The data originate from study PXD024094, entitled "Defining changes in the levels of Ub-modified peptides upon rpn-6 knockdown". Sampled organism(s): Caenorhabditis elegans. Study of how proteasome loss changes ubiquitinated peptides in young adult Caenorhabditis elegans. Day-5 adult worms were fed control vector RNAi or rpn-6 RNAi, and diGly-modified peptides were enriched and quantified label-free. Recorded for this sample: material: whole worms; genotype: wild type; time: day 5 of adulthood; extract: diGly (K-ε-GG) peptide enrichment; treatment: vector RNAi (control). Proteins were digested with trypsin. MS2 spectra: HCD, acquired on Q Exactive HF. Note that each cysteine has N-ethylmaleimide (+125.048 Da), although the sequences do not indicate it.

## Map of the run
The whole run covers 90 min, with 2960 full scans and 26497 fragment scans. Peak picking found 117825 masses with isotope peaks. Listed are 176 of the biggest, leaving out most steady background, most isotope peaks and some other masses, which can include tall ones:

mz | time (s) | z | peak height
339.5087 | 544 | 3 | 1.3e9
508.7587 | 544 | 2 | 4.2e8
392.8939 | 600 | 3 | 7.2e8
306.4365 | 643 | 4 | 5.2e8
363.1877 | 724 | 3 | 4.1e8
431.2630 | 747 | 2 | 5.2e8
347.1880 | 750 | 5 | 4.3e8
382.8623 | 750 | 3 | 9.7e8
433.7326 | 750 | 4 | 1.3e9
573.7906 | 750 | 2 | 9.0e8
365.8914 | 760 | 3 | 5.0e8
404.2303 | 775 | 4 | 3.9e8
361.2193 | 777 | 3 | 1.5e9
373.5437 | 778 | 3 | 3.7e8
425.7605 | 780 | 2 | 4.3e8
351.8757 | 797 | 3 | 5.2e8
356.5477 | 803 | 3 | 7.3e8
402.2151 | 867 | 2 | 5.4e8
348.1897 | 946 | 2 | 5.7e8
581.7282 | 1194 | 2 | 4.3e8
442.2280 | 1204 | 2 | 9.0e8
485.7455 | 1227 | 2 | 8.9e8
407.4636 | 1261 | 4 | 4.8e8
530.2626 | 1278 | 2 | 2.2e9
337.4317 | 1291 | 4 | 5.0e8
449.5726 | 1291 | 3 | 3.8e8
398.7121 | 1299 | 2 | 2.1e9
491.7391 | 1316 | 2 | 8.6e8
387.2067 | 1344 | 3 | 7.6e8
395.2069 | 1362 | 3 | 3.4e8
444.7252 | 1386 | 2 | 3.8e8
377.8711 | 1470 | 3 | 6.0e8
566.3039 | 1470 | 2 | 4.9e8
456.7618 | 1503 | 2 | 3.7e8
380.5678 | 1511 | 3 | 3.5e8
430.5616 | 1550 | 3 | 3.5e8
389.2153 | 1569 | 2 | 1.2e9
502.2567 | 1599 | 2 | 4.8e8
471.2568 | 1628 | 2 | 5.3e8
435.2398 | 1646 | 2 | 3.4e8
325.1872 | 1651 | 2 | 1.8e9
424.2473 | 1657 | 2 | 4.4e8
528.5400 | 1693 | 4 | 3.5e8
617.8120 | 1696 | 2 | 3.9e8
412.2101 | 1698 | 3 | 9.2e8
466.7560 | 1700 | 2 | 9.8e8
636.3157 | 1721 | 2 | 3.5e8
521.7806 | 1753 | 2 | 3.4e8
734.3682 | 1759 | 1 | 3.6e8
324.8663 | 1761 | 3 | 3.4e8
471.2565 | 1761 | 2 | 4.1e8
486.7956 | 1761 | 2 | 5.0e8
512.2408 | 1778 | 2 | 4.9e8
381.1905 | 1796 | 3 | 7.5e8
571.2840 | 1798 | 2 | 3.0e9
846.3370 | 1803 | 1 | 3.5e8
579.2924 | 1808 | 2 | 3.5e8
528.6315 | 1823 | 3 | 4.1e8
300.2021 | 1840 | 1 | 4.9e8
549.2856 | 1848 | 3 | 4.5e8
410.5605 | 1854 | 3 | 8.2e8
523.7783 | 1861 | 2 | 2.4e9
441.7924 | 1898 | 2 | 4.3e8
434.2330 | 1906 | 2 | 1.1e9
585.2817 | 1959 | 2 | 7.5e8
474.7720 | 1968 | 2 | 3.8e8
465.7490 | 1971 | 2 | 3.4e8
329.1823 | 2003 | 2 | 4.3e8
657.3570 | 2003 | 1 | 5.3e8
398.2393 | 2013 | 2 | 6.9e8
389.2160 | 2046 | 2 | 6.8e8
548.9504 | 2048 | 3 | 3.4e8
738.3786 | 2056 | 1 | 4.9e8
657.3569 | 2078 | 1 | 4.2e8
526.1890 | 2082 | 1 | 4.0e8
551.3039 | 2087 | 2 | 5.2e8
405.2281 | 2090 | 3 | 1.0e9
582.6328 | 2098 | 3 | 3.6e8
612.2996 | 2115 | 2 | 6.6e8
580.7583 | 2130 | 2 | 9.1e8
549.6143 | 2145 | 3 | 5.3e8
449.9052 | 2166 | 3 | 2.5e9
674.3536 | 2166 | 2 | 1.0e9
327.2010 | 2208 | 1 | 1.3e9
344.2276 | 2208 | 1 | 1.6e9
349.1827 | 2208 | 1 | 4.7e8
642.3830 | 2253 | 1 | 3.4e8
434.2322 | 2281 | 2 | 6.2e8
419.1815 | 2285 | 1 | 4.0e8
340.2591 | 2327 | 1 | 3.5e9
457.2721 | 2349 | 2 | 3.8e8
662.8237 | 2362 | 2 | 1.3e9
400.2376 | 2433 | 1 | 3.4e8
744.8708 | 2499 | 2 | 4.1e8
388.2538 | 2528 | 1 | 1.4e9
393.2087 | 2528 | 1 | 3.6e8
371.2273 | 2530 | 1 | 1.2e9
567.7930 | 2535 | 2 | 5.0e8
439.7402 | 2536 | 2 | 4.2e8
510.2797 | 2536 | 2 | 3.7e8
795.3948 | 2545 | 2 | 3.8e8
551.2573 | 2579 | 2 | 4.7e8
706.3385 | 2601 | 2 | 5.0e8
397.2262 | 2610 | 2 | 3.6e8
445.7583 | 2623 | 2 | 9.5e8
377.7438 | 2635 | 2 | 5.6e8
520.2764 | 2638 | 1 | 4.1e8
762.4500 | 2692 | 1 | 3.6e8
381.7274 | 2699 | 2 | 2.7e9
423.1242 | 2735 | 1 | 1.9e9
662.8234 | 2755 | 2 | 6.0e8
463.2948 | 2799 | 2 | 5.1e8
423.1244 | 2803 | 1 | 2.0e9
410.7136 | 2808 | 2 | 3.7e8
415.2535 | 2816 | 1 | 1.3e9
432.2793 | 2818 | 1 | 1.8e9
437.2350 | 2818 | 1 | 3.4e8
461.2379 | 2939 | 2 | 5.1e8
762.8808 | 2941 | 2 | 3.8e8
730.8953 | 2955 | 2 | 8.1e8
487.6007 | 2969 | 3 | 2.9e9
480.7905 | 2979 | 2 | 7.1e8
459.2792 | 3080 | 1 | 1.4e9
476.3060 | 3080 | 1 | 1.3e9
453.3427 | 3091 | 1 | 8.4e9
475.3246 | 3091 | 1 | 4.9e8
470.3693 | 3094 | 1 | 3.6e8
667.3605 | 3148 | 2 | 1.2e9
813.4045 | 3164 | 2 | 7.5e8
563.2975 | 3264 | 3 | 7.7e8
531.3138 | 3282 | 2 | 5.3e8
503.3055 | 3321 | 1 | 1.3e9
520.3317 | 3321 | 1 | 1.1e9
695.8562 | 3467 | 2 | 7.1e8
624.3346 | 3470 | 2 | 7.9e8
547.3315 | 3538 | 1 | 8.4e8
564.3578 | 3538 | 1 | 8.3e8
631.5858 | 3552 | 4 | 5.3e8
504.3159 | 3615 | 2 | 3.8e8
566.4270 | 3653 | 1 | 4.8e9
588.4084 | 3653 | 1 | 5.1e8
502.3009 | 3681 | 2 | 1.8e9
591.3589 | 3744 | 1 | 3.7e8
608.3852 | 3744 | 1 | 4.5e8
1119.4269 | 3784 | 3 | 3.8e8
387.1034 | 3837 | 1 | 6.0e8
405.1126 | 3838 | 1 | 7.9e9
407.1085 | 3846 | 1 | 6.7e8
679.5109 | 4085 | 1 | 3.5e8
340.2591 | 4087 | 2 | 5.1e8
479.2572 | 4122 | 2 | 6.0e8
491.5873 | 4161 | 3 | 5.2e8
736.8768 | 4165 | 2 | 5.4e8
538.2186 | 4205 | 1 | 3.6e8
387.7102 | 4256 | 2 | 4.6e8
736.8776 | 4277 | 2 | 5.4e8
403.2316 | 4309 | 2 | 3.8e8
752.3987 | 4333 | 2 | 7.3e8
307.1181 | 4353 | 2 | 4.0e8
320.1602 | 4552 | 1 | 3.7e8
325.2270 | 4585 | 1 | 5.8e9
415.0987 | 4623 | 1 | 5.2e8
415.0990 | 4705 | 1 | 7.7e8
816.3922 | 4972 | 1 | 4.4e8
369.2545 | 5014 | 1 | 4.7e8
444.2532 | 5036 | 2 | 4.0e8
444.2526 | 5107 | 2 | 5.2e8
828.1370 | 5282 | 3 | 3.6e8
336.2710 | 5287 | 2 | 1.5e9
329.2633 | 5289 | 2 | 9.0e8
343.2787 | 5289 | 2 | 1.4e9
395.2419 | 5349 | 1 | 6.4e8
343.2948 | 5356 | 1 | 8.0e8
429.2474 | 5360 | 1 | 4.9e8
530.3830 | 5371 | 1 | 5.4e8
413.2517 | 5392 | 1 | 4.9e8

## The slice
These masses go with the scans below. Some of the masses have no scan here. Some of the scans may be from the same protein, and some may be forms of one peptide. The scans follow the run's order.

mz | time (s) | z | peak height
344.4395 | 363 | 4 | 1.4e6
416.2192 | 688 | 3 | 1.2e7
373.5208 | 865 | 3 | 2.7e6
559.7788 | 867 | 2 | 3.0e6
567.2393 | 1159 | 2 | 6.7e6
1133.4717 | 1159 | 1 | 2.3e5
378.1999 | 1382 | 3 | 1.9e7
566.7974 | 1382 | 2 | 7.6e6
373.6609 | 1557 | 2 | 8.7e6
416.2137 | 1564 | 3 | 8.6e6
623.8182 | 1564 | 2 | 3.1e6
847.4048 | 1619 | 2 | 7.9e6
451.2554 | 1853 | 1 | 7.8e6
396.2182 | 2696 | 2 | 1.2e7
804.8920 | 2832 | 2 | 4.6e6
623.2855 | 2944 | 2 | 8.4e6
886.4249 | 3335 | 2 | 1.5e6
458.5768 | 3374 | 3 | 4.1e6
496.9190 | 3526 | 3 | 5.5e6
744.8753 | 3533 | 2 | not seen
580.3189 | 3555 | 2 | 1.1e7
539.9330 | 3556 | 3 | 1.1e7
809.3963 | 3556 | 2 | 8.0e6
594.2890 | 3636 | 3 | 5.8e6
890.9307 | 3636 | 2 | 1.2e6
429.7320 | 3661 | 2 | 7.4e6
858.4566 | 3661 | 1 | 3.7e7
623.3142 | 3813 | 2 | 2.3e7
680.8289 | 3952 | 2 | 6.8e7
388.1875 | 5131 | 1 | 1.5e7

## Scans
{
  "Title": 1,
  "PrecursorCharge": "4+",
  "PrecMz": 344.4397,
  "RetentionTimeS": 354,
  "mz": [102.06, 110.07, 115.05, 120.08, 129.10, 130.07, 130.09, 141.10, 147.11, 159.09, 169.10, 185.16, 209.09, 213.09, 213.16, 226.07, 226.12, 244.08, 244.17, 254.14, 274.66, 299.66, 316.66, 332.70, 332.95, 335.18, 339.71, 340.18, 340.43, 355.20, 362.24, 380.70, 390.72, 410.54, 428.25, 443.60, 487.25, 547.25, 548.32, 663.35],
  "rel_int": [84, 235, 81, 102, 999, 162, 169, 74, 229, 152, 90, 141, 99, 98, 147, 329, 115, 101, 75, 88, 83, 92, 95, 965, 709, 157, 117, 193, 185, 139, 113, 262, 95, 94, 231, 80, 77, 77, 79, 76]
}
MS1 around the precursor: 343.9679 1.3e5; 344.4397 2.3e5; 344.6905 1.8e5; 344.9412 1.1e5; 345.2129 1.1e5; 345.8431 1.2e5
Marked peaks: b2²⁺ at 129.10, y6²⁺ at 380.70, y1 at 147.11, p-NH3⁴⁺ at 340.18, p-NH3⁴⁺+i at 340.43, y1-NH3 at 130.09, y8³⁺ at 335.18, imm. W at 159.09, b3-NH3 at 355.20, y3 at 362.24, b5-NH3²⁺ at 299.66, y6³⁺ at 254.14, y4²⁺ at 274.66, y4 at 548.32, b4 at 487.25, y5 at 663.35
Proposed peptides: {"KKDDKPDWSKK": "firm"}
Source protein: Troponin I 2 (unc-27, Q9GYF1)

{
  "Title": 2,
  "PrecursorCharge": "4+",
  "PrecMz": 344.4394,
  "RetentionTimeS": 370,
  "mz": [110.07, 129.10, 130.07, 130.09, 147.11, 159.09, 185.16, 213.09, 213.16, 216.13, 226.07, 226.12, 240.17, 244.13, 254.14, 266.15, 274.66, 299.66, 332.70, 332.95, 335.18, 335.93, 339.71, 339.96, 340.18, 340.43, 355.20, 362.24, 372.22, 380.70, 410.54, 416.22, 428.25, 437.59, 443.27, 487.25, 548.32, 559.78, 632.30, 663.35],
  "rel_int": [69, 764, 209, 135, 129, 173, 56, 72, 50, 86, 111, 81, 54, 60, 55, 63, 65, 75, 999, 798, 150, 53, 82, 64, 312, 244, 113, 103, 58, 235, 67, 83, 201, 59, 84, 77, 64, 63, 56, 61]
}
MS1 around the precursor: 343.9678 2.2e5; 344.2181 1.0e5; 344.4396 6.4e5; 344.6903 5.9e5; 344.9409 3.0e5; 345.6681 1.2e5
Same precursor as scan 1 and at about the same time. Shared peaks include scan 1's y1, y3, y4, y4²⁺, y5, y6²⁺, y6³⁺ and y8³⁺.
Marked peaks: b2²⁺ at 129.10, p-NH3⁴⁺ at 340.18, p-NH3⁴⁺+i at 340.43, y6²⁺ at 380.70, imm. W at 159.09, y8³⁺ at 335.18, y1-NH3 at 130.09, y1 at 147.11, b3-NH3 at 355.20, y3 at 362.24, int SK at 216.13, y10³⁺ at 416.22, b4 at 487.25, b5-NH3²⁺ at 299.66, int PD at 213.09, y4²⁺ at 274.66, y4 at 548.32, y4-NH3²⁺ at 266.15, y9²⁺ at 559.78, y5 at 663.35, b4²⁺ at 244.13, b3 at 372.22, y6³⁺ at 254.14, b2-NH3 at 240.17
Proposed peptides: {"KKDDKPDWSKK": "firm"}
Source protein: Troponin I 2 (unc-27, Q9GYF1)

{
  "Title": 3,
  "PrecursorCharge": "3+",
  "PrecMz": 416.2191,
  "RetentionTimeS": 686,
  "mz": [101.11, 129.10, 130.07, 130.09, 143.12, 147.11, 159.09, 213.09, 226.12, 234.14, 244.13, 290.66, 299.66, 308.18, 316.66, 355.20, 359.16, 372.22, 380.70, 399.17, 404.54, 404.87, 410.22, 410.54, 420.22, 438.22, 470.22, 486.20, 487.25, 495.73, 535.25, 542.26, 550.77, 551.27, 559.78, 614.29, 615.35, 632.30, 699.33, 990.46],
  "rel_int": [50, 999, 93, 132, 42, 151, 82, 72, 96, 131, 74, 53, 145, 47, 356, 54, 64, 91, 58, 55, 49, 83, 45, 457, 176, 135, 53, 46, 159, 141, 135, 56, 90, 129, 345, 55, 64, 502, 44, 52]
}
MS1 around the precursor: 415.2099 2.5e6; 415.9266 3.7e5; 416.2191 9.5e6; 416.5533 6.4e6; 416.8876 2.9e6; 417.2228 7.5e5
Against scan 2, the neutral mass is about 128.09 Da lighter. Recurring here: scan 2's b2²⁺, b3, b4, b4²⁺ and y1. Moved by the same mass, divided by the ion's charge: that scan's y3 to 234.14 (y2 here), y4 to 420.22 (y3 here), y5 to 535.25 (y4 here), y6²⁺ to 316.66 (y5²⁺ here), y9²⁺ to 495.73 (y8²⁺ here).
Marked peaks: b2²⁺ at 129.10, y5 at 632.30, p-NH3³⁺ at 410.54, y5²⁺ at 316.66, y9²⁺ at 559.78, y3 at 420.22, b4 at 487.25, y1 at 147.11, b5-NH3²⁺ at 299.66, y8²⁺ at 495.73, y7²⁺ at 438.22, y4 at 535.25, y1-NH3 at 130.09, y2 at 234.14, y9-NH3²⁺ at 551.27, b3 at 372.22, b9²⁺ at 550.77, imm. W at 159.09, b4²⁺ at 244.13, int PD at 213.09, b5 at 615.35, int KDD at 359.16, y6²⁺ at 380.70, b9-NH3²⁺ at 542.26, y5-H2O at 614.29, int PDW at 399.17, b3-NH3 at 355.20, b4-NH3 at 470.22, y8 at 990.46, a1 at 101.11, b5²⁺ at 308.18, int PDWS at 486.20, p-H2O³⁺ at 410.22
Proposed peptides: {"KKDDKPDWSK": "firm"}
Source protein: Troponin I 2 (unc-27, Q9GYF1)

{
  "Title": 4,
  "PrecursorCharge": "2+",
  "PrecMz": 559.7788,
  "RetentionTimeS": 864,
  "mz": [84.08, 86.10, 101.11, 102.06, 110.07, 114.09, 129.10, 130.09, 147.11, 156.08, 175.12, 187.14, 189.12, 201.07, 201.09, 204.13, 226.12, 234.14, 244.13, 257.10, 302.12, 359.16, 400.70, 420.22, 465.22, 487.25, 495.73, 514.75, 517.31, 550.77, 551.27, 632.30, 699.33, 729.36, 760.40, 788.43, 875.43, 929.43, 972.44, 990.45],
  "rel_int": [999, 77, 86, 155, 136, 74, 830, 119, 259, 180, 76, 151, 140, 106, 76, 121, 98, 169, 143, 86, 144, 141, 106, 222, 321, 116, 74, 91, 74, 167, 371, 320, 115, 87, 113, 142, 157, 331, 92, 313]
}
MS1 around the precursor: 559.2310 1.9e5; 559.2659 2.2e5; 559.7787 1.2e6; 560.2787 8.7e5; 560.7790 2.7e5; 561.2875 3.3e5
Relative to scan 3, the neutral mass is about 128.09 Da lighter. The peaks in common include that scan's y1, y2, y3, y5, y8 and y8²⁺. Moved by the same mass: that scan's b3 to 244.13 (b2 here), b4 to 359.16 (b3 here), b5 to 487.25 (b4 here).
Marked peaks: imm. K-NH3 at 84.08, y1-H2O at 129.10, p-NH3²⁺ at 551.27, y5 at 632.30, y8 at 990.45, y1 at 147.11, y3 at 420.22, y2 at 234.14, p-H2O²⁺ at 550.77, y7 at 875.43, b2 at 244.13, b3 at 359.16, y1-NH3 at 130.09, b4 at 487.25, b6 at 699.33, y6 at 760.40, b2-H2O at 226.12, b8 at 972.44, a1 at 101.11, y8²⁺ at 495.73
Proposed peptides: {"KDDKPDWSK": "firm"}
Source protein: Troponin I 2 (unc-27, Q9GYF1)

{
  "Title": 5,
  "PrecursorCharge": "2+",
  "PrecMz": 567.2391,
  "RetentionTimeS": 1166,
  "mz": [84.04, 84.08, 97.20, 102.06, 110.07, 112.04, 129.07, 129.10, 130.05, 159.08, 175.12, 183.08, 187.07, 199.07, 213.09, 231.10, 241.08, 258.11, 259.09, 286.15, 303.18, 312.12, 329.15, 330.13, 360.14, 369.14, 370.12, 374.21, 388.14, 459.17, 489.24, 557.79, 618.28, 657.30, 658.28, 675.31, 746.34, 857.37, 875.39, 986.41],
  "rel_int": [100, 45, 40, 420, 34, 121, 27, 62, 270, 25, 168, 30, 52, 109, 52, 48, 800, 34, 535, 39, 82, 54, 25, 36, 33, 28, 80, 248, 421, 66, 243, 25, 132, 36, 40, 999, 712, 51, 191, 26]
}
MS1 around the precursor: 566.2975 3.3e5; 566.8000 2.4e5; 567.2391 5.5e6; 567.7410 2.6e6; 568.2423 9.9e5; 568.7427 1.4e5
Marked peaks: y6 at 675.31, b2-H2O at 241.08, y7 at 746.34, b2 at 259.09, b3 at 388.14, a1 at 102.06, b1 at 130.05, y3 at 374.21, y4 at 489.24, y8 at 875.39, y1 at 175.12, y5 at 618.28, imm. E-H2O at 84.04, y2 at 303.18, b3-H2O at 370.12, b4 at 459.17, int EEA-H2O at 312.12, int GE at 187.07, y8-H2O at 857.37, a2 at 231.10, y6-NH3 at 658.28, y2-NH3 at 286.15, y6-H2O at 657.30, int EEA at 330.13, int EAG at 258.11, a3 at 360.14, int AG at 129.07, y9-H2O at 986.41, y6-H2O²⁺ at 329.15, int GE-CO at 159.08
Proposed peptides: {"(ac)-SEEAGEDAQR": "firm"}
Source protein: Troponin I 2 (unc-27, Q9GYF1)

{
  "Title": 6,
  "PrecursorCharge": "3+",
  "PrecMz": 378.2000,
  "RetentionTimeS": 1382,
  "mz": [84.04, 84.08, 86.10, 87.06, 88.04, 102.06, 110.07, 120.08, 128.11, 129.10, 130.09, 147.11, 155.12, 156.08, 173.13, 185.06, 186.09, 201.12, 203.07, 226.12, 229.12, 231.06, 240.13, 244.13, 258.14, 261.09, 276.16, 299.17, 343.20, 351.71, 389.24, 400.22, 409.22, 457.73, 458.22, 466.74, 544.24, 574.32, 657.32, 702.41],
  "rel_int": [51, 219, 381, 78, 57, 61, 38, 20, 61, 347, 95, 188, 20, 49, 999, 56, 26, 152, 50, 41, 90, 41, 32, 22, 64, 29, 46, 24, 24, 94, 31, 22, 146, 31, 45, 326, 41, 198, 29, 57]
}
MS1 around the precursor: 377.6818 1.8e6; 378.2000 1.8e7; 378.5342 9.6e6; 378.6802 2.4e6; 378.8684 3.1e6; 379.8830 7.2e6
Marked peaks: a2 at 173.13, imm. L/I at 86.10, y1-H2O at 129.10, y8²⁺ at 466.74, imm. K-NH3 at 84.08, y5 at 574.32, y1 at 147.11, b2 at 201.12, y7²⁺ at 409.22, y1-NH3 at 130.09, y6²⁺ at 351.71, int ID at 229.12, y2-H2O at 258.14, imm. E at 102.06, imm. D at 88.04, y6 at 702.41, imm. E-H2O at 84.04, int DD-CO at 203.07, y2 at 276.16, y8-NH3²⁺ at 458.22, int DD at 231.06, y8-H2O²⁺ at 457.73, y3 at 389.24, int GQ at 186.09, int GQL at 299.17, y6-NH3²⁺ at 343.20, y7-H2O²⁺ at 400.22, int DK at 244.13
Proposed peptides: {"SIDDKGQLEK": "firm"}
Source protein: Troponin I 2 (unc-27, Q9GYF1)

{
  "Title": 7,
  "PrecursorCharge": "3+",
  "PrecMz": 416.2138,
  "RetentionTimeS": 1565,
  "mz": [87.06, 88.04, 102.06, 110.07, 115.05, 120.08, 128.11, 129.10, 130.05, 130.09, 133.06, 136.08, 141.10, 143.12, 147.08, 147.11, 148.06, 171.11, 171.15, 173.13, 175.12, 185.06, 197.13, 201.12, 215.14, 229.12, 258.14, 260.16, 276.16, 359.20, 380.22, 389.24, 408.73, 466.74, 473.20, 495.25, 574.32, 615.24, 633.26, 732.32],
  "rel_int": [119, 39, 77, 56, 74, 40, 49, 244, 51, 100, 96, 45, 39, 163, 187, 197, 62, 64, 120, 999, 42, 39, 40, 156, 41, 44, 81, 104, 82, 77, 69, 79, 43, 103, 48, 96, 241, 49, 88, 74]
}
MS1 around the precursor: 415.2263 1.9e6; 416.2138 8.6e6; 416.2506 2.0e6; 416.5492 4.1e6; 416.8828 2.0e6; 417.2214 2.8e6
Compared with scan 6, the neutral mass is about 114.04 Da heavier. Shared peaks include that scan's b2, y1, y2, y3 and y5. Shifted by that mass, divided by the ion's charge: that scan's y6²⁺ to 408.73.
Marked peaks: a2 at 173.13, y1-H2O at 129.10, y5 at 574.32, y1 at 147.11, b2 at 201.12, y1-NH3 at 130.09, y2 at 276.16, y2-H2O at 258.14, y3 at 389.24, imm. E at 102.06, int DDK(gg) at 473.20, int ID at 229.12, y6²⁺ at 408.73, imm. D at 88.04
Proposed peptides: {"SIDDK(gg)GQLEK": "firm"}
Source protein: Troponin I 2 (unc-27, Q9GYF1)

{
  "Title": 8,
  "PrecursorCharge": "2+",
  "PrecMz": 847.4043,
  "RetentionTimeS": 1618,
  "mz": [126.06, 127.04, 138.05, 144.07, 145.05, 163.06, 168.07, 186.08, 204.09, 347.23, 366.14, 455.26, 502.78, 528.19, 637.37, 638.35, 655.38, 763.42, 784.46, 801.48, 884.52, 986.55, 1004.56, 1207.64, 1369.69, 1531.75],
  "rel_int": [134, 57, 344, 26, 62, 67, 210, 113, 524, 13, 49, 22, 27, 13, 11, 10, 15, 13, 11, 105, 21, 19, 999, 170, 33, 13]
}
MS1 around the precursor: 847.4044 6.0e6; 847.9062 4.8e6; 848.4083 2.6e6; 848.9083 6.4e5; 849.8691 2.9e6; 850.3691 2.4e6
Marked peaks: Y1 at 1004.56, ox HexNAc at 204.09, ox HexNAc fragment at 138.05, ox HexNAc-2H2O at 168.07, Y2 at 1207.64, ox HexNAc-H2O at 186.08, Y0 at 801.48, ox HexHexNAc at 366.14, Y3 at 1369.69, Y1²⁺ at 502.78, ox HexNAc fragment at 144.07, b4 at 455.26, b6 at 655.38, Y4 at 1531.75, ox Hex2HexNAc at 528.19, y3 at 347.23, b6-H2O at 637.37, b6-NH3 at 638.35
Proposed peptides: {"LQN(HexNAc2Hex3)VTVK": "good"}
Source protein: Transthyretin-like protein 16 (ttr-16, P55955)

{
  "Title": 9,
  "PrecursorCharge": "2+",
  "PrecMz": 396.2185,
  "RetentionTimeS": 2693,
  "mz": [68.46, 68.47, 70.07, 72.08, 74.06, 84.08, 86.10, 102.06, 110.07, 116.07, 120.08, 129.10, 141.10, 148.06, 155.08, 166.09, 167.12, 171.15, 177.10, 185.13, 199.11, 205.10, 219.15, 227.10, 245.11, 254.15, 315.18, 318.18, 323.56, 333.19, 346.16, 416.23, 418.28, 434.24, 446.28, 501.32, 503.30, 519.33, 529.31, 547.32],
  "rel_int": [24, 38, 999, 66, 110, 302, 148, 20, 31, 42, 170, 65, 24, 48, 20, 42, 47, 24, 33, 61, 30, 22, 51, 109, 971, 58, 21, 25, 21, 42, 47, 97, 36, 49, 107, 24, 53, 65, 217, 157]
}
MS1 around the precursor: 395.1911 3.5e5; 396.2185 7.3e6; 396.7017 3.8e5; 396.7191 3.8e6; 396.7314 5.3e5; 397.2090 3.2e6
Marked peaks: imm. P at 70.07, y2 at 245.11, imm. K-NH3 at 84.08, b5-H2O at 529.31, imm. F at 120.08, b5 at 547.32, imm. L/I at 86.10, imm. T at 74.06, y2-H2O at 227.10, b4 at 446.28, a5 at 519.33, y1 at 148.06, y3 at 346.16, b3 at 333.19, a4 at 418.28, int GF-CO at 177.10, int TP at 199.11, int GFL at 318.18, int GF at 205.10, b3-H2O at 315.18, imm. E at 102.06
Proposed peptides: {"KGFLTPE": "good"}
Source protein: Troponin I 2 (unc-27, Q9GYF1) (or a close relative)

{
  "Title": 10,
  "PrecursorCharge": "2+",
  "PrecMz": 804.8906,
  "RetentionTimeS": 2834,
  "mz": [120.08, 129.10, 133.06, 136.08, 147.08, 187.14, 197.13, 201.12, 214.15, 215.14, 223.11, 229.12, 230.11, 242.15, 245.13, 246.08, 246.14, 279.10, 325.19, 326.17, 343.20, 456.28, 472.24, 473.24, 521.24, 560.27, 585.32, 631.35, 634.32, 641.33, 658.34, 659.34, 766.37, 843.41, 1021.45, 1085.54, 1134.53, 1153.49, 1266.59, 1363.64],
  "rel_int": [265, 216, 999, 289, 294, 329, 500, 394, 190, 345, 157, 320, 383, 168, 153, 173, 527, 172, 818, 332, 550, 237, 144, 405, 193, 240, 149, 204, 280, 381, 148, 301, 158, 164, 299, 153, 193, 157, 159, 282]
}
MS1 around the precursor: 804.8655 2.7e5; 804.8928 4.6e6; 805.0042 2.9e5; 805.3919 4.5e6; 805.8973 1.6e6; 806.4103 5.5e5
Marked peaks: y1 at 133.06, b3-H2O at 325.19, b3 at 343.20, y2 at 246.14, b2-H2O at 197.13, int TQ at 230.11, b2 at 215.14, b3-NH3 at 326.17, a2 at 187.14, y2-NH3 at 229.12, imm. Y at 136.08, b10 at 1363.64, int K(gg)YDI at 634.32, b4 at 456.28, int K(gg)YD at 521.24, int QL-CO at 214.15, int YD at 279.10, int QL at 242.15, b7 at 843.41, y9 at 1266.59, y5 at 766.37, y8 at 1153.49, b8 at 1085.54, b5 at 585.32, int TQLE at 472.24
Proposed peptides: {"LTQLEEEK(gg)YDIN": "firm"}
Source protein: Troponin I 2 (unc-27, Q9GYF1)

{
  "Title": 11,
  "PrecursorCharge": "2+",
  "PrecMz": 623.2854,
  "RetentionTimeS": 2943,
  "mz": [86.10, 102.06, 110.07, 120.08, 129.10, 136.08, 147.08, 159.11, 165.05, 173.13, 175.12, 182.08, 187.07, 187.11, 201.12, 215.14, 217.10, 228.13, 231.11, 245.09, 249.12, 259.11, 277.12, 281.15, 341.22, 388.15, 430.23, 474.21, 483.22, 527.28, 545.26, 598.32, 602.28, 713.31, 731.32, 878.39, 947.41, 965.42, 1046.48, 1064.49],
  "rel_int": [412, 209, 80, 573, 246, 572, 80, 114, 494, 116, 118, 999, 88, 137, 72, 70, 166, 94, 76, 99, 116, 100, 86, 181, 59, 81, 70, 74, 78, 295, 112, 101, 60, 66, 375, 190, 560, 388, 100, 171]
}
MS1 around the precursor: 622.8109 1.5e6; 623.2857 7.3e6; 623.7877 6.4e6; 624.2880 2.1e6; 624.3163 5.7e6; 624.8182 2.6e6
Marked peaks: y1 at 182.08, imm. F at 120.08, imm. Y at 136.08, b9-H2O at 947.41, b9 at 965.42, b7 at 731.32, imm. E at 102.06, b8 at 878.39, y2 at 281.15, b10 at 1064.49, int SV at 187.11, int EF-CO at 249.12, int SV-CO at 159.11, b5 at 545.26, b10-H2O at 1046.48, int EF-H2O at 259.11, int DA at 187.07, int EF at 277.12, b9²⁺ at 483.22, b9-H2O²⁺ at 474.21, b7-H2O at 713.31, b6 at 602.28
Proposed peptides: {"KTDAEGEFSVY": "firm"}
Source protein: Transthyretin-like protein 16 (ttr-16, P55955)

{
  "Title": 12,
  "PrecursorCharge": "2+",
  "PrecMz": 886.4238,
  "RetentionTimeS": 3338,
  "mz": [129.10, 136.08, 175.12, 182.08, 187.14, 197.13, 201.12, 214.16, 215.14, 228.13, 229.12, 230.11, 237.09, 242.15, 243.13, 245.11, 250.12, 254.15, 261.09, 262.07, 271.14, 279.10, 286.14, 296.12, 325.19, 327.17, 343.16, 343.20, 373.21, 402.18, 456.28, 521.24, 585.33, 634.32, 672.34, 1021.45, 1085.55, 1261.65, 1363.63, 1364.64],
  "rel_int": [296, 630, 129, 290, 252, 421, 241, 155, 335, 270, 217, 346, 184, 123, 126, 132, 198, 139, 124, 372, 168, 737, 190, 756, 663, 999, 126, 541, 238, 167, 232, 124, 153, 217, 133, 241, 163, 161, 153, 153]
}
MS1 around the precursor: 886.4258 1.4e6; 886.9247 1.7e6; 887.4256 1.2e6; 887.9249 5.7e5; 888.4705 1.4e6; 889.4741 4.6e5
Against scan 10, this peptide measures about 163.07 Da heavier. Shared peaks include that scan's b2, b3, b4, b5, b8 and b10. Moved by the same mass: that scan's y1 to 296.12 (y2 here).
Marked peaks: y2 at 296.12, y2-NH3 at 279.10, b3-H2O at 325.19, imm. Y at 136.08, b3 at 343.20, b2-H2O at 197.13, int TQ at 230.11, b2 at 215.14, y1 at 182.08, int IN at 228.13, a2 at 187.14, int DI-CO at 201.12, b4 at 456.28, int DI at 229.12, int K(gg)YDI at 634.32, b8 at 1085.55, int QL-CO at 214.16, b10+i at 1364.64, b5 at 585.33, b10 at 1363.63, int LE at 243.13, int DIN at 343.16, int K(gg)YD at 521.24, int QL at 242.15
Proposed peptides: {"LTQLEEEK(gg)YDINY": "firm"}
Source protein: Troponin I 2 (unc-27, Q9GYF1)

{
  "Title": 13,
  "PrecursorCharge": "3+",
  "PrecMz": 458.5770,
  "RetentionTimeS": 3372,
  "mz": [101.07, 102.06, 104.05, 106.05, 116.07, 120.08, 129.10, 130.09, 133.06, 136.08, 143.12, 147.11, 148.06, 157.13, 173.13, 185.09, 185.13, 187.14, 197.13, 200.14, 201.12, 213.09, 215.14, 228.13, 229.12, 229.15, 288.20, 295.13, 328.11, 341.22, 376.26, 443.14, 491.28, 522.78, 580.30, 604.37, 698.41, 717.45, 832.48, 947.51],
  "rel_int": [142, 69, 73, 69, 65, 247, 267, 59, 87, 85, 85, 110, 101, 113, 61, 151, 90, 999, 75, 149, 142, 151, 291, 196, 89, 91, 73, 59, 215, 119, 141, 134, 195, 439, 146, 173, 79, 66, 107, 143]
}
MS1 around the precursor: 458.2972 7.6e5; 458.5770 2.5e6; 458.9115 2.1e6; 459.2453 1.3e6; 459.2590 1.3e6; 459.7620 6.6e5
Marked peaks: a2 at 187.14, y9²⁺ at 522.78, b2 at 215.14, y1-H2O at 129.10, int DPD at 328.11, y4 at 491.28, y5 at 604.37, int DP at 213.09, int DP-CO at 185.09, y10²⁺ at 580.30, y8 at 947.51, int LD-CO at 201.12, y3 at 376.26, int DPDD at 443.14, y1 at 147.11, y7 at 832.48, int LD at 229.12, b2-H2O at 197.13, y6 at 717.45, y1-NH3 at 130.09
Proposed peptides: {"TLDPDDLLDTKK": "firm"}
Source protein: Transthyretin-like protein 16 (ttr-16, P55955)

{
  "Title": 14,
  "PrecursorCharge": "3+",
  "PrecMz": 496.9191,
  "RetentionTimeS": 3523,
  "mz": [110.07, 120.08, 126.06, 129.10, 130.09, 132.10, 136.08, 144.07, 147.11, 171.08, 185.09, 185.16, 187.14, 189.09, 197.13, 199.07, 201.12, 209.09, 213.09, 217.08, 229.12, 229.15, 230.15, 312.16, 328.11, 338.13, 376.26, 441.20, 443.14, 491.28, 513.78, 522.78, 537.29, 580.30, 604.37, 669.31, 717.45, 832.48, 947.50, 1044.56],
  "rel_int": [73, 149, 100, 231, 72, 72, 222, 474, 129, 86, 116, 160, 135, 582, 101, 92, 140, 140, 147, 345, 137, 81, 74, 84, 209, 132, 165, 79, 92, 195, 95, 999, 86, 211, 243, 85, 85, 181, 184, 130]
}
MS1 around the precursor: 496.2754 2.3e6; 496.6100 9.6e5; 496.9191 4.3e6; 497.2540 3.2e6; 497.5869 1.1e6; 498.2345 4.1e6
Compared with scan 13, the neutral mass is about 115.03 Da heavier. The peaks in common include scan 13's y3, y4, y5, y6, y7, y8, y9²⁺ and y10²⁺.
Marked peaks: y9²⁺ at 522.78, a2 at 189.09, b2 at 217.08, y5 at 604.37, y1-H2O at 129.10, y10²⁺ at 580.30, int DPD at 328.11, y4 at 491.28, y8 at 947.50, y7 at 832.48, y3 at 376.26, int DP at 213.09, int LD-CO at 201.12, int LD at 229.12, y9 at 1044.56, y1 at 147.11, int DP-CO at 185.09, y9-H2O²⁺ at 513.78, int DPDD at 443.14, b2-H2O at 199.07, int PDDLLD at 669.31, y6 at 717.45, b3-H2O at 312.16, int LDPD at 441.20, int TK at 230.15, y1-NH3 at 130.09
Proposed peptides: {"DTLDPDDLLDTKK": "firm"}
Source protein: Transthyretin-like protein 16 (ttr-16, P55955)

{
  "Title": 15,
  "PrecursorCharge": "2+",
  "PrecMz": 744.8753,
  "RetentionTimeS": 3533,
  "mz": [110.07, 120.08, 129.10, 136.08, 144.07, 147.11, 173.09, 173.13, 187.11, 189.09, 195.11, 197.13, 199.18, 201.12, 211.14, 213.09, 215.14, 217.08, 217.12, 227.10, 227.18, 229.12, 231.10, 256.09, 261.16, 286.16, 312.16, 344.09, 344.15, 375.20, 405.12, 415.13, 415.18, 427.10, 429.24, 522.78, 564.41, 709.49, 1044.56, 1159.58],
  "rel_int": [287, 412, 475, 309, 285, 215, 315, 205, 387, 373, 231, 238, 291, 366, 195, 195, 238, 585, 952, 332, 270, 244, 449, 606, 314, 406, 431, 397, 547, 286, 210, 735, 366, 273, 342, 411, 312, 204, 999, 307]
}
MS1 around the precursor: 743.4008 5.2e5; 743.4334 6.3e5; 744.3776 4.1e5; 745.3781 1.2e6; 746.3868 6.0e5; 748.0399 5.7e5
Same neutral mass as scan 14, in a different charge state and at about the same time. Recurring here: that scan's b2, y1, y9 and y9²⁺.
Marked peaks: y9 at 1044.56, b2 at 217.08, int DDL at 344.15, y1-H2O at 129.10, b3-H2O at 312.16, y9²⁺ at 522.78, a2 at 189.09, y10 at 1159.58, y1 at 147.11
Proposed peptides: {"DTLDPDDLLDTKK": "good"}
Source protein: Transthyretin-like protein 16 (ttr-16, P55955)

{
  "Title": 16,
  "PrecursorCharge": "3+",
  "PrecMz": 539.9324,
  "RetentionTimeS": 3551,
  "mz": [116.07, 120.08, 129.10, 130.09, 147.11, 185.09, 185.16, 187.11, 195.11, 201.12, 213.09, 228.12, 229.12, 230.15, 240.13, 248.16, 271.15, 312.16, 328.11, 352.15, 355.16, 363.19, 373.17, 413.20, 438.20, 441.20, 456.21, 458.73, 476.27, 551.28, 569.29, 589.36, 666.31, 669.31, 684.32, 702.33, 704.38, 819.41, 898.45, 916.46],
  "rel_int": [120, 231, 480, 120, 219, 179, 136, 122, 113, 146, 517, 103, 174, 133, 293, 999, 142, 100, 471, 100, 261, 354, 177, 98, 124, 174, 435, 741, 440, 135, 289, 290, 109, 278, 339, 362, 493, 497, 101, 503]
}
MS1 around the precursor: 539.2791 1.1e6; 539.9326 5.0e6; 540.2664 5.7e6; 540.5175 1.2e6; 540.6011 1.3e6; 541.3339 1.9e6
Marked peaks: y2 at 248.16, y8²⁺ at 458.73, int DP at 213.09, y8 at 916.46, y7 at 819.41, y6 at 704.38, y1-H2O at 129.10, int DPD at 328.11, y4 at 476.27, b4-H2O at 456.21, b6 at 702.33, y3 at 363.19, b6-H2O at 684.32, b2-H2O at 240.13, y5 at 589.36, b5-H2O at 569.29, int PDDLLD at 669.31, b3-H2O at 355.16, y1 at 147.11, int DP-CO at 185.09, b3 at 373.17, int LD at 229.12, int LDPD at 441.20, int LD-CO at 201.12, a2 at 230.15, y1-NH3 at 130.09, y2-NH3²⁺ at 116.07, y8-H2O at 898.45
Proposed peptides: {"EKDTLDPDDLLDTK": "firm"}
Source protein: Transthyretin-like protein 16 (ttr-16, P55955)

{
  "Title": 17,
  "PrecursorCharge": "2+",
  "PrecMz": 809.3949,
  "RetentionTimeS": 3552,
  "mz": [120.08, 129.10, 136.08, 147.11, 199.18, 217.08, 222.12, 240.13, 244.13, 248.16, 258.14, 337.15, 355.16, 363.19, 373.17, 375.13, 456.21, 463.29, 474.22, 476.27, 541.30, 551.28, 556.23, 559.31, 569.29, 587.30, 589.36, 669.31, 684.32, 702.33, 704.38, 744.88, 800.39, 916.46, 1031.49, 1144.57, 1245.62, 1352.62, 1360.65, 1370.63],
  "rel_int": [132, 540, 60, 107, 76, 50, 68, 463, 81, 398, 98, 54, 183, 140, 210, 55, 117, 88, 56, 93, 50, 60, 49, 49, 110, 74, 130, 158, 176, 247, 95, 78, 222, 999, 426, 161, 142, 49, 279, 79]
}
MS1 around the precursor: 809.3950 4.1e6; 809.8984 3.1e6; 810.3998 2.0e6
The same neutral mass as scan 16, in a different charge state and at about the same time. Shared peaks include scan 16's b6, y1, y2, y3, y4, y5, y6 and y8.
Marked peaks: y8 at 916.46, y1-H2O at 129.10, b2-H2O at 240.13, y9 at 1031.49, y2 at 248.16, y12 at 1360.65, b6 at 702.33, p-H2O²⁺ at 800.39, b3 at 373.17, b3-H2O at 355.16, b6-H2O at 684.32, y10 at 1144.57, int PDDLLD at 669.31, y11 at 1245.62, y3 at 363.19, y5 at 589.36, b4-H2O at 456.21, b5-H2O at 569.29, y1 at 147.11, b2 at 258.14, y6 at 704.38, y4 at 476.27, int KD at 244.13, b12 at 1370.63, y13²⁺ at 744.88, b5 at 587.30, b4 at 474.22, int DT at 217.08, b12-H2O at 1352.62, a5 at 559.31
Proposed peptides: {"EKDTLDPDDLLDTK": "firm"}
Source protein: Transthyretin-like protein 16 (ttr-16, P55955)

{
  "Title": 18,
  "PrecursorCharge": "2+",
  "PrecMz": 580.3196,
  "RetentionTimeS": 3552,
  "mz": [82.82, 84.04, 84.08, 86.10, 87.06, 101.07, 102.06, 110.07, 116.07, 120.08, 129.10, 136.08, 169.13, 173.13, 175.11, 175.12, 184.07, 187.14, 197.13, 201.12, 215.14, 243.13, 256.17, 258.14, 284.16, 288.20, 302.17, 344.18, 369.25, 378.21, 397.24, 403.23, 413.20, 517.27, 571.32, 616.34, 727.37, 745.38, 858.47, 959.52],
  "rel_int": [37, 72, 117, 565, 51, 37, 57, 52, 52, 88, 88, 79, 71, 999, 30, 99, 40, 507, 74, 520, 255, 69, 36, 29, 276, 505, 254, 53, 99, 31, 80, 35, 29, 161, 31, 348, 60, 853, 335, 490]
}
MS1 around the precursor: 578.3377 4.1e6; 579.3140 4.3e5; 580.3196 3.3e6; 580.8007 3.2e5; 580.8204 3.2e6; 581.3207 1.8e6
Marked peaks: a2 at 173.13, y6 at 745.38, imm. L/I at 86.10, b2 at 201.12, int LT-CO at 187.14, y2 at 288.20, y8 at 959.52, y5 at 616.34, y7 at 858.47, b3-H2O at 284.16, int LT at 215.14, b3 at 302.17, y4 at 517.27, y1 at 175.12, b4-H2O at 397.24, int LT-H2O at 197.13, imm. E-H2O at 84.04, int IE at 243.13, y6-H2O at 727.37, imm. E at 102.06, int TIE at 344.18, imm. N at 87.06, y3 at 403.23, p-H2O²⁺ at 571.32
Proposed peptides: {"SLTIEVNDLR": "firm"}
Source protein: Troponin I 2 (unc-27, Q9GYF1)

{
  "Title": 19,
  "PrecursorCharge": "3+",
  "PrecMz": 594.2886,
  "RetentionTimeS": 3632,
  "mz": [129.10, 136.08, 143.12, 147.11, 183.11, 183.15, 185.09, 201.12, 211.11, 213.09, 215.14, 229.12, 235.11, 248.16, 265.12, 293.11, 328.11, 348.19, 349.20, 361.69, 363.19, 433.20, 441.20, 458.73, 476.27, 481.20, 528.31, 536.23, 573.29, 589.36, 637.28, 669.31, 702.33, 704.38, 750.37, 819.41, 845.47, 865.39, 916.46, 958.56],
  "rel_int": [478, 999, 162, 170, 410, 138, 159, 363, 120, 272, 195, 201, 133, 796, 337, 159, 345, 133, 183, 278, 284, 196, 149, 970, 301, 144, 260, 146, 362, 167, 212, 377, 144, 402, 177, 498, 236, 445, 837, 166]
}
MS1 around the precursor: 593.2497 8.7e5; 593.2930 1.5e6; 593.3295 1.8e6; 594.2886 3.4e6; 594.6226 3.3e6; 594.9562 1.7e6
Against scan 16, the neutral mass is about 163.07 Da heavier. Shared peaks include that scan's y2, y3, y4, y5, y6, y7, y8 and y8²⁺. Shifted by that mass: that scan's b3 to 536.23 (b4 here), b6 to 865.39 (b7 here).
Marked peaks: imm. Y at 136.08, y8²⁺ at 458.73, y8 at 916.46, y2 at 248.16, y7 at 819.41, y1-H2O at 129.10, b7 at 865.39, y6 at 704.38, int PDDLLD at 669.31, int LD-CO at 201.12, int DPD at 328.11, a2 at 265.12, y4 at 476.27, y3 at 363.19, int DP at 213.09, b5 at 637.28, int LD at 229.12, b7²⁺ at 433.20, int TL at 215.14, b6 at 750.37, y1 at 147.11, y5 at 589.36, b2 at 293.11, int DP-CO at 185.09, int LDPD at 441.20, b4 at 536.23, b3²⁺ at 211.11
Proposed peptides: {"YEKDTLDPDDLLDTK": "firm"}
Source protein: Transthyretin-like protein 16 (ttr-16, P55955)

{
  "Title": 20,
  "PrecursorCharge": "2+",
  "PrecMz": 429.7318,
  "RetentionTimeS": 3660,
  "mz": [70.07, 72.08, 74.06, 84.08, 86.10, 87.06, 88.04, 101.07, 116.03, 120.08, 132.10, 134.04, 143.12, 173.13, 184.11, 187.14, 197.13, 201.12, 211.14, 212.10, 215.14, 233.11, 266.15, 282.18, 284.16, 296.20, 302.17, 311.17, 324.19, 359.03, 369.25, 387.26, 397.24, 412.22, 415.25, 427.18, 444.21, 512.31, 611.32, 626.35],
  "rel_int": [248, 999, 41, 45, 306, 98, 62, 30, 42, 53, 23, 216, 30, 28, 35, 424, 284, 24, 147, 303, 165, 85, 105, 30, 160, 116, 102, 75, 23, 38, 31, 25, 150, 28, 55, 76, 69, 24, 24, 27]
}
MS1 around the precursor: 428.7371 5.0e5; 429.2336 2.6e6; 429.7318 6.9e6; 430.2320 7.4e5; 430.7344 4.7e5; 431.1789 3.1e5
Marked peaks: imm. V at 72.08, a2 at 187.14, imm. L/I at 86.10, int PN at 212.10, b2-H2O at 197.13, imm. P at 70.07, y1 at 134.04, b2 at 215.14, b3-H2O at 284.16, b4-H2O at 397.24, int LP at 211.14, b3 at 302.17, imm. N at 87.06, y2 at 233.11, y4-NH3 at 427.18, int PNV at 311.17, y4 at 444.21, imm. D at 88.04, b4 at 415.25, y1-H2O at 116.03, a1 at 74.06, int PN-CO at 184.11, int IS-CO at 173.13, int SLPN at 412.22, b6 at 626.35, a4 at 387.26, b5 at 512.31, int IS at 201.12
Proposed peptides: {"TISLPNVD": "firm"}
Source protein: Troponin I 2 (unc-27, Q9GYF1)

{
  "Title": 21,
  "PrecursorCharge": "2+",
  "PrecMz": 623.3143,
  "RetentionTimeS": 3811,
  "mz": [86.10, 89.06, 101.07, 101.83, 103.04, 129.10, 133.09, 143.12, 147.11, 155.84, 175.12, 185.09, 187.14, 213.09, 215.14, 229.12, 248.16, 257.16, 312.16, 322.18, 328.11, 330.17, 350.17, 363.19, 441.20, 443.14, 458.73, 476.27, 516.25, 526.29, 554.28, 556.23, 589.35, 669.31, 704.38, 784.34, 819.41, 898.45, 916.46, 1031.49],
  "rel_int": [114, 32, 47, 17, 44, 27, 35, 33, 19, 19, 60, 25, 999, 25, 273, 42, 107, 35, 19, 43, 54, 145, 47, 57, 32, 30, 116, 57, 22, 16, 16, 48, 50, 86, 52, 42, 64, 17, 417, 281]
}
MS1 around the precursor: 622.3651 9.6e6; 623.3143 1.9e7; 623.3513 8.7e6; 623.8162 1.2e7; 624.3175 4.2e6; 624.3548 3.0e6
Against scan 13, this peptide measures about 128.10 Da lighter. Shared peaks include scan 13's b2 and y1. Shifted by that mass: that scan's y3 to 248.16 (y2 here), y4 to 363.19 (y3 here), y5 to 476.27 (y4 here), y6 to 589.35 (y5 here), y7 to 704.38 (y6 here).
Marked peaks: a2 at 187.14, y8 at 916.46, y9 at 1031.49, b2 at 215.14, b3 at 330.17, y8²⁺ at 458.73, imm. L/I at 86.10, y2 at 248.16, int PDDLLD at 669.31, y7 at 819.41, y3 at 363.19, y4 at 476.27, int DPD at 328.11, y6 at 704.38, y5 at 589.35, int LD at 229.12, int LDPD at 441.20, int DPDD at 443.14, y1-H2O at 129.10, int DP at 213.09, int DP-CO at 185.09, y9²⁺ at 516.25, y1 at 147.11, b3-H2O at 312.16, y8-H2O at 898.45, int PDDLL at 554.28
Proposed peptides: {"TLDPDDLLDTK": "firm"}
Source protein: Transthyretin-like protein 16 (ttr-16, P55955)

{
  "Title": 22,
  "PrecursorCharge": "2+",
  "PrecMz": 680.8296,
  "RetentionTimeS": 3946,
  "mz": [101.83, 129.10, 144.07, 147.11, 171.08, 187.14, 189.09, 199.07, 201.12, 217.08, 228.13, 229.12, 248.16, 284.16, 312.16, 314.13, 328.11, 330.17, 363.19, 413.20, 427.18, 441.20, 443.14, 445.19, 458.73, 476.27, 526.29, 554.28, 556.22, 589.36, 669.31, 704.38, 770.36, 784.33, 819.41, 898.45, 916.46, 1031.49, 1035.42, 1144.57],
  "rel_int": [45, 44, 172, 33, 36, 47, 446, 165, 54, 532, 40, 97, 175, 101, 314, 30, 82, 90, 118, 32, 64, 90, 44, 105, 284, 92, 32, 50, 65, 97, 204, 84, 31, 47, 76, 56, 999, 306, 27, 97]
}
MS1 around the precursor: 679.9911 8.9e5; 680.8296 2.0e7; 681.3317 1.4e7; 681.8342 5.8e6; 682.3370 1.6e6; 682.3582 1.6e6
Relative to scan 21, this peptide measures about 115.03 Da heavier. Shared peaks include scan 21's y3, y4, y5, y6, y7, y8, y8²⁺ and y9. Moved by the same mass: scan 21's b2 to 330.17 (b3 here), b3 to 445.19 (b4 here).
Marked peaks: y8 at 916.46, b2 at 217.08, a2 at 189.09, b3-H2O at 312.16, y9 at 1031.49, y8²⁺ at 458.73, int PDDLLD at 669.31, y2 at 248.16, b2-H2O at 199.07, y3 at 363.19, b4 at 445.19, int LD at 229.12, y5 at 589.36, y10 at 1144.57, y4 at 476.27, b3 at 330.17, int LDPD at 441.20, y6 at 704.38, int DPD at 328.11, y7 at 819.41, b4-H2O at 427.18, y8-H2O at 898.45, int LD-CO at 201.12, int PDDLL at 554.28, int DPDD at 443.14, y1-H2O at 129.10, y1 at 147.11
Proposed peptides: {"DTLDPDDLLDTK": "firm"}
Source protein: Transthyretin-like protein 16 (ttr-16, P55955)

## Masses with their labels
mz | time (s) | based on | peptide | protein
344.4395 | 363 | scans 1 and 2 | KKDDKPDWSKK | unc-27
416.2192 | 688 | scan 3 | KKDDKPDWSK | unc-27
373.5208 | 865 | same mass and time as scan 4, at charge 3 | KDDKPDWSK | unc-27
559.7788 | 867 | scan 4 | KDDKPDWSK | unc-27
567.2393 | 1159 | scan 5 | (ac)-SEEAGEDAQR | unc-27
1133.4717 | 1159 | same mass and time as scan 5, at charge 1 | (ac)-SEEAGEDAQR | unc-27
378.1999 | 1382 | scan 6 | SIDDKGQLEK | unc-27
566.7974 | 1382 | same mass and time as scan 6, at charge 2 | SIDDKGQLEK | unc-27
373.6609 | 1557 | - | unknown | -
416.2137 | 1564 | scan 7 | SIDDK(gg)GQLEK | unc-27
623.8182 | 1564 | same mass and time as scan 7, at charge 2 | SIDDK(gg)GQLEK | unc-27
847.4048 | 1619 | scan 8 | LQN(HexNAc2Hex3)VTVK | ttr-16
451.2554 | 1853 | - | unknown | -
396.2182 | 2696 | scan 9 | KGFLTPE | unc-27 (or a close relative)
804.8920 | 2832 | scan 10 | LTQLEEEK(gg)YDIN | unc-27
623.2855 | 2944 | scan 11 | KTDAEGEFSVY | ttr-16
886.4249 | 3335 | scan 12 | LTQLEEEK(gg)YDINY | unc-27
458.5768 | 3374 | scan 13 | TLDPDDLLDTKK | ttr-16
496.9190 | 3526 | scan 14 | DTLDPDDLLDTKK | ttr-16
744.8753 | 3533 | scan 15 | DTLDPDDLLDTKK | ttr-16
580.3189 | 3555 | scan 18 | SLTIEVNDLR | unc-27
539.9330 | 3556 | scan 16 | EKDTLDPDDLLDTK | ttr-16
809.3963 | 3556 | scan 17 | EKDTLDPDDLLDTK | ttr-16
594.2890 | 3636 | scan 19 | YEKDTLDPDDLLDTK | ttr-16
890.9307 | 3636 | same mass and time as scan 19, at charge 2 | YEKDTLDPDDLLDTK | ttr-16
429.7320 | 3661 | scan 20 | TISLPNVD | unc-27
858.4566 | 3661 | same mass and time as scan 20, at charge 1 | TISLPNVD | unc-27
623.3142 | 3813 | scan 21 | TLDPDDLLDTK | ttr-16
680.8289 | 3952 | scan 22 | DTLDPDDLLDTK | ttr-16
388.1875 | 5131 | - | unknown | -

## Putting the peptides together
- Scans 1, 2, 3, 4, 5, 6, 7, 9, 10, 12, 18 and 20: 10 peptides of Troponin I 2 (unc-27, Q9GYF1). These scans cover residues 2-11, 38-44, 80-97, 106-118, 129-138 and 190-200 of its 242 residues. 1 of the peptides could also come from a close relative.
- Scans 8, 11, 13, 14, 15, 16, 17, 19, 21 and 22: 8 peptides of Transthyretin-like protein 16 (ttr-16, P55955). These scans cover residues 21-27 and 45-70 of its 132 residues.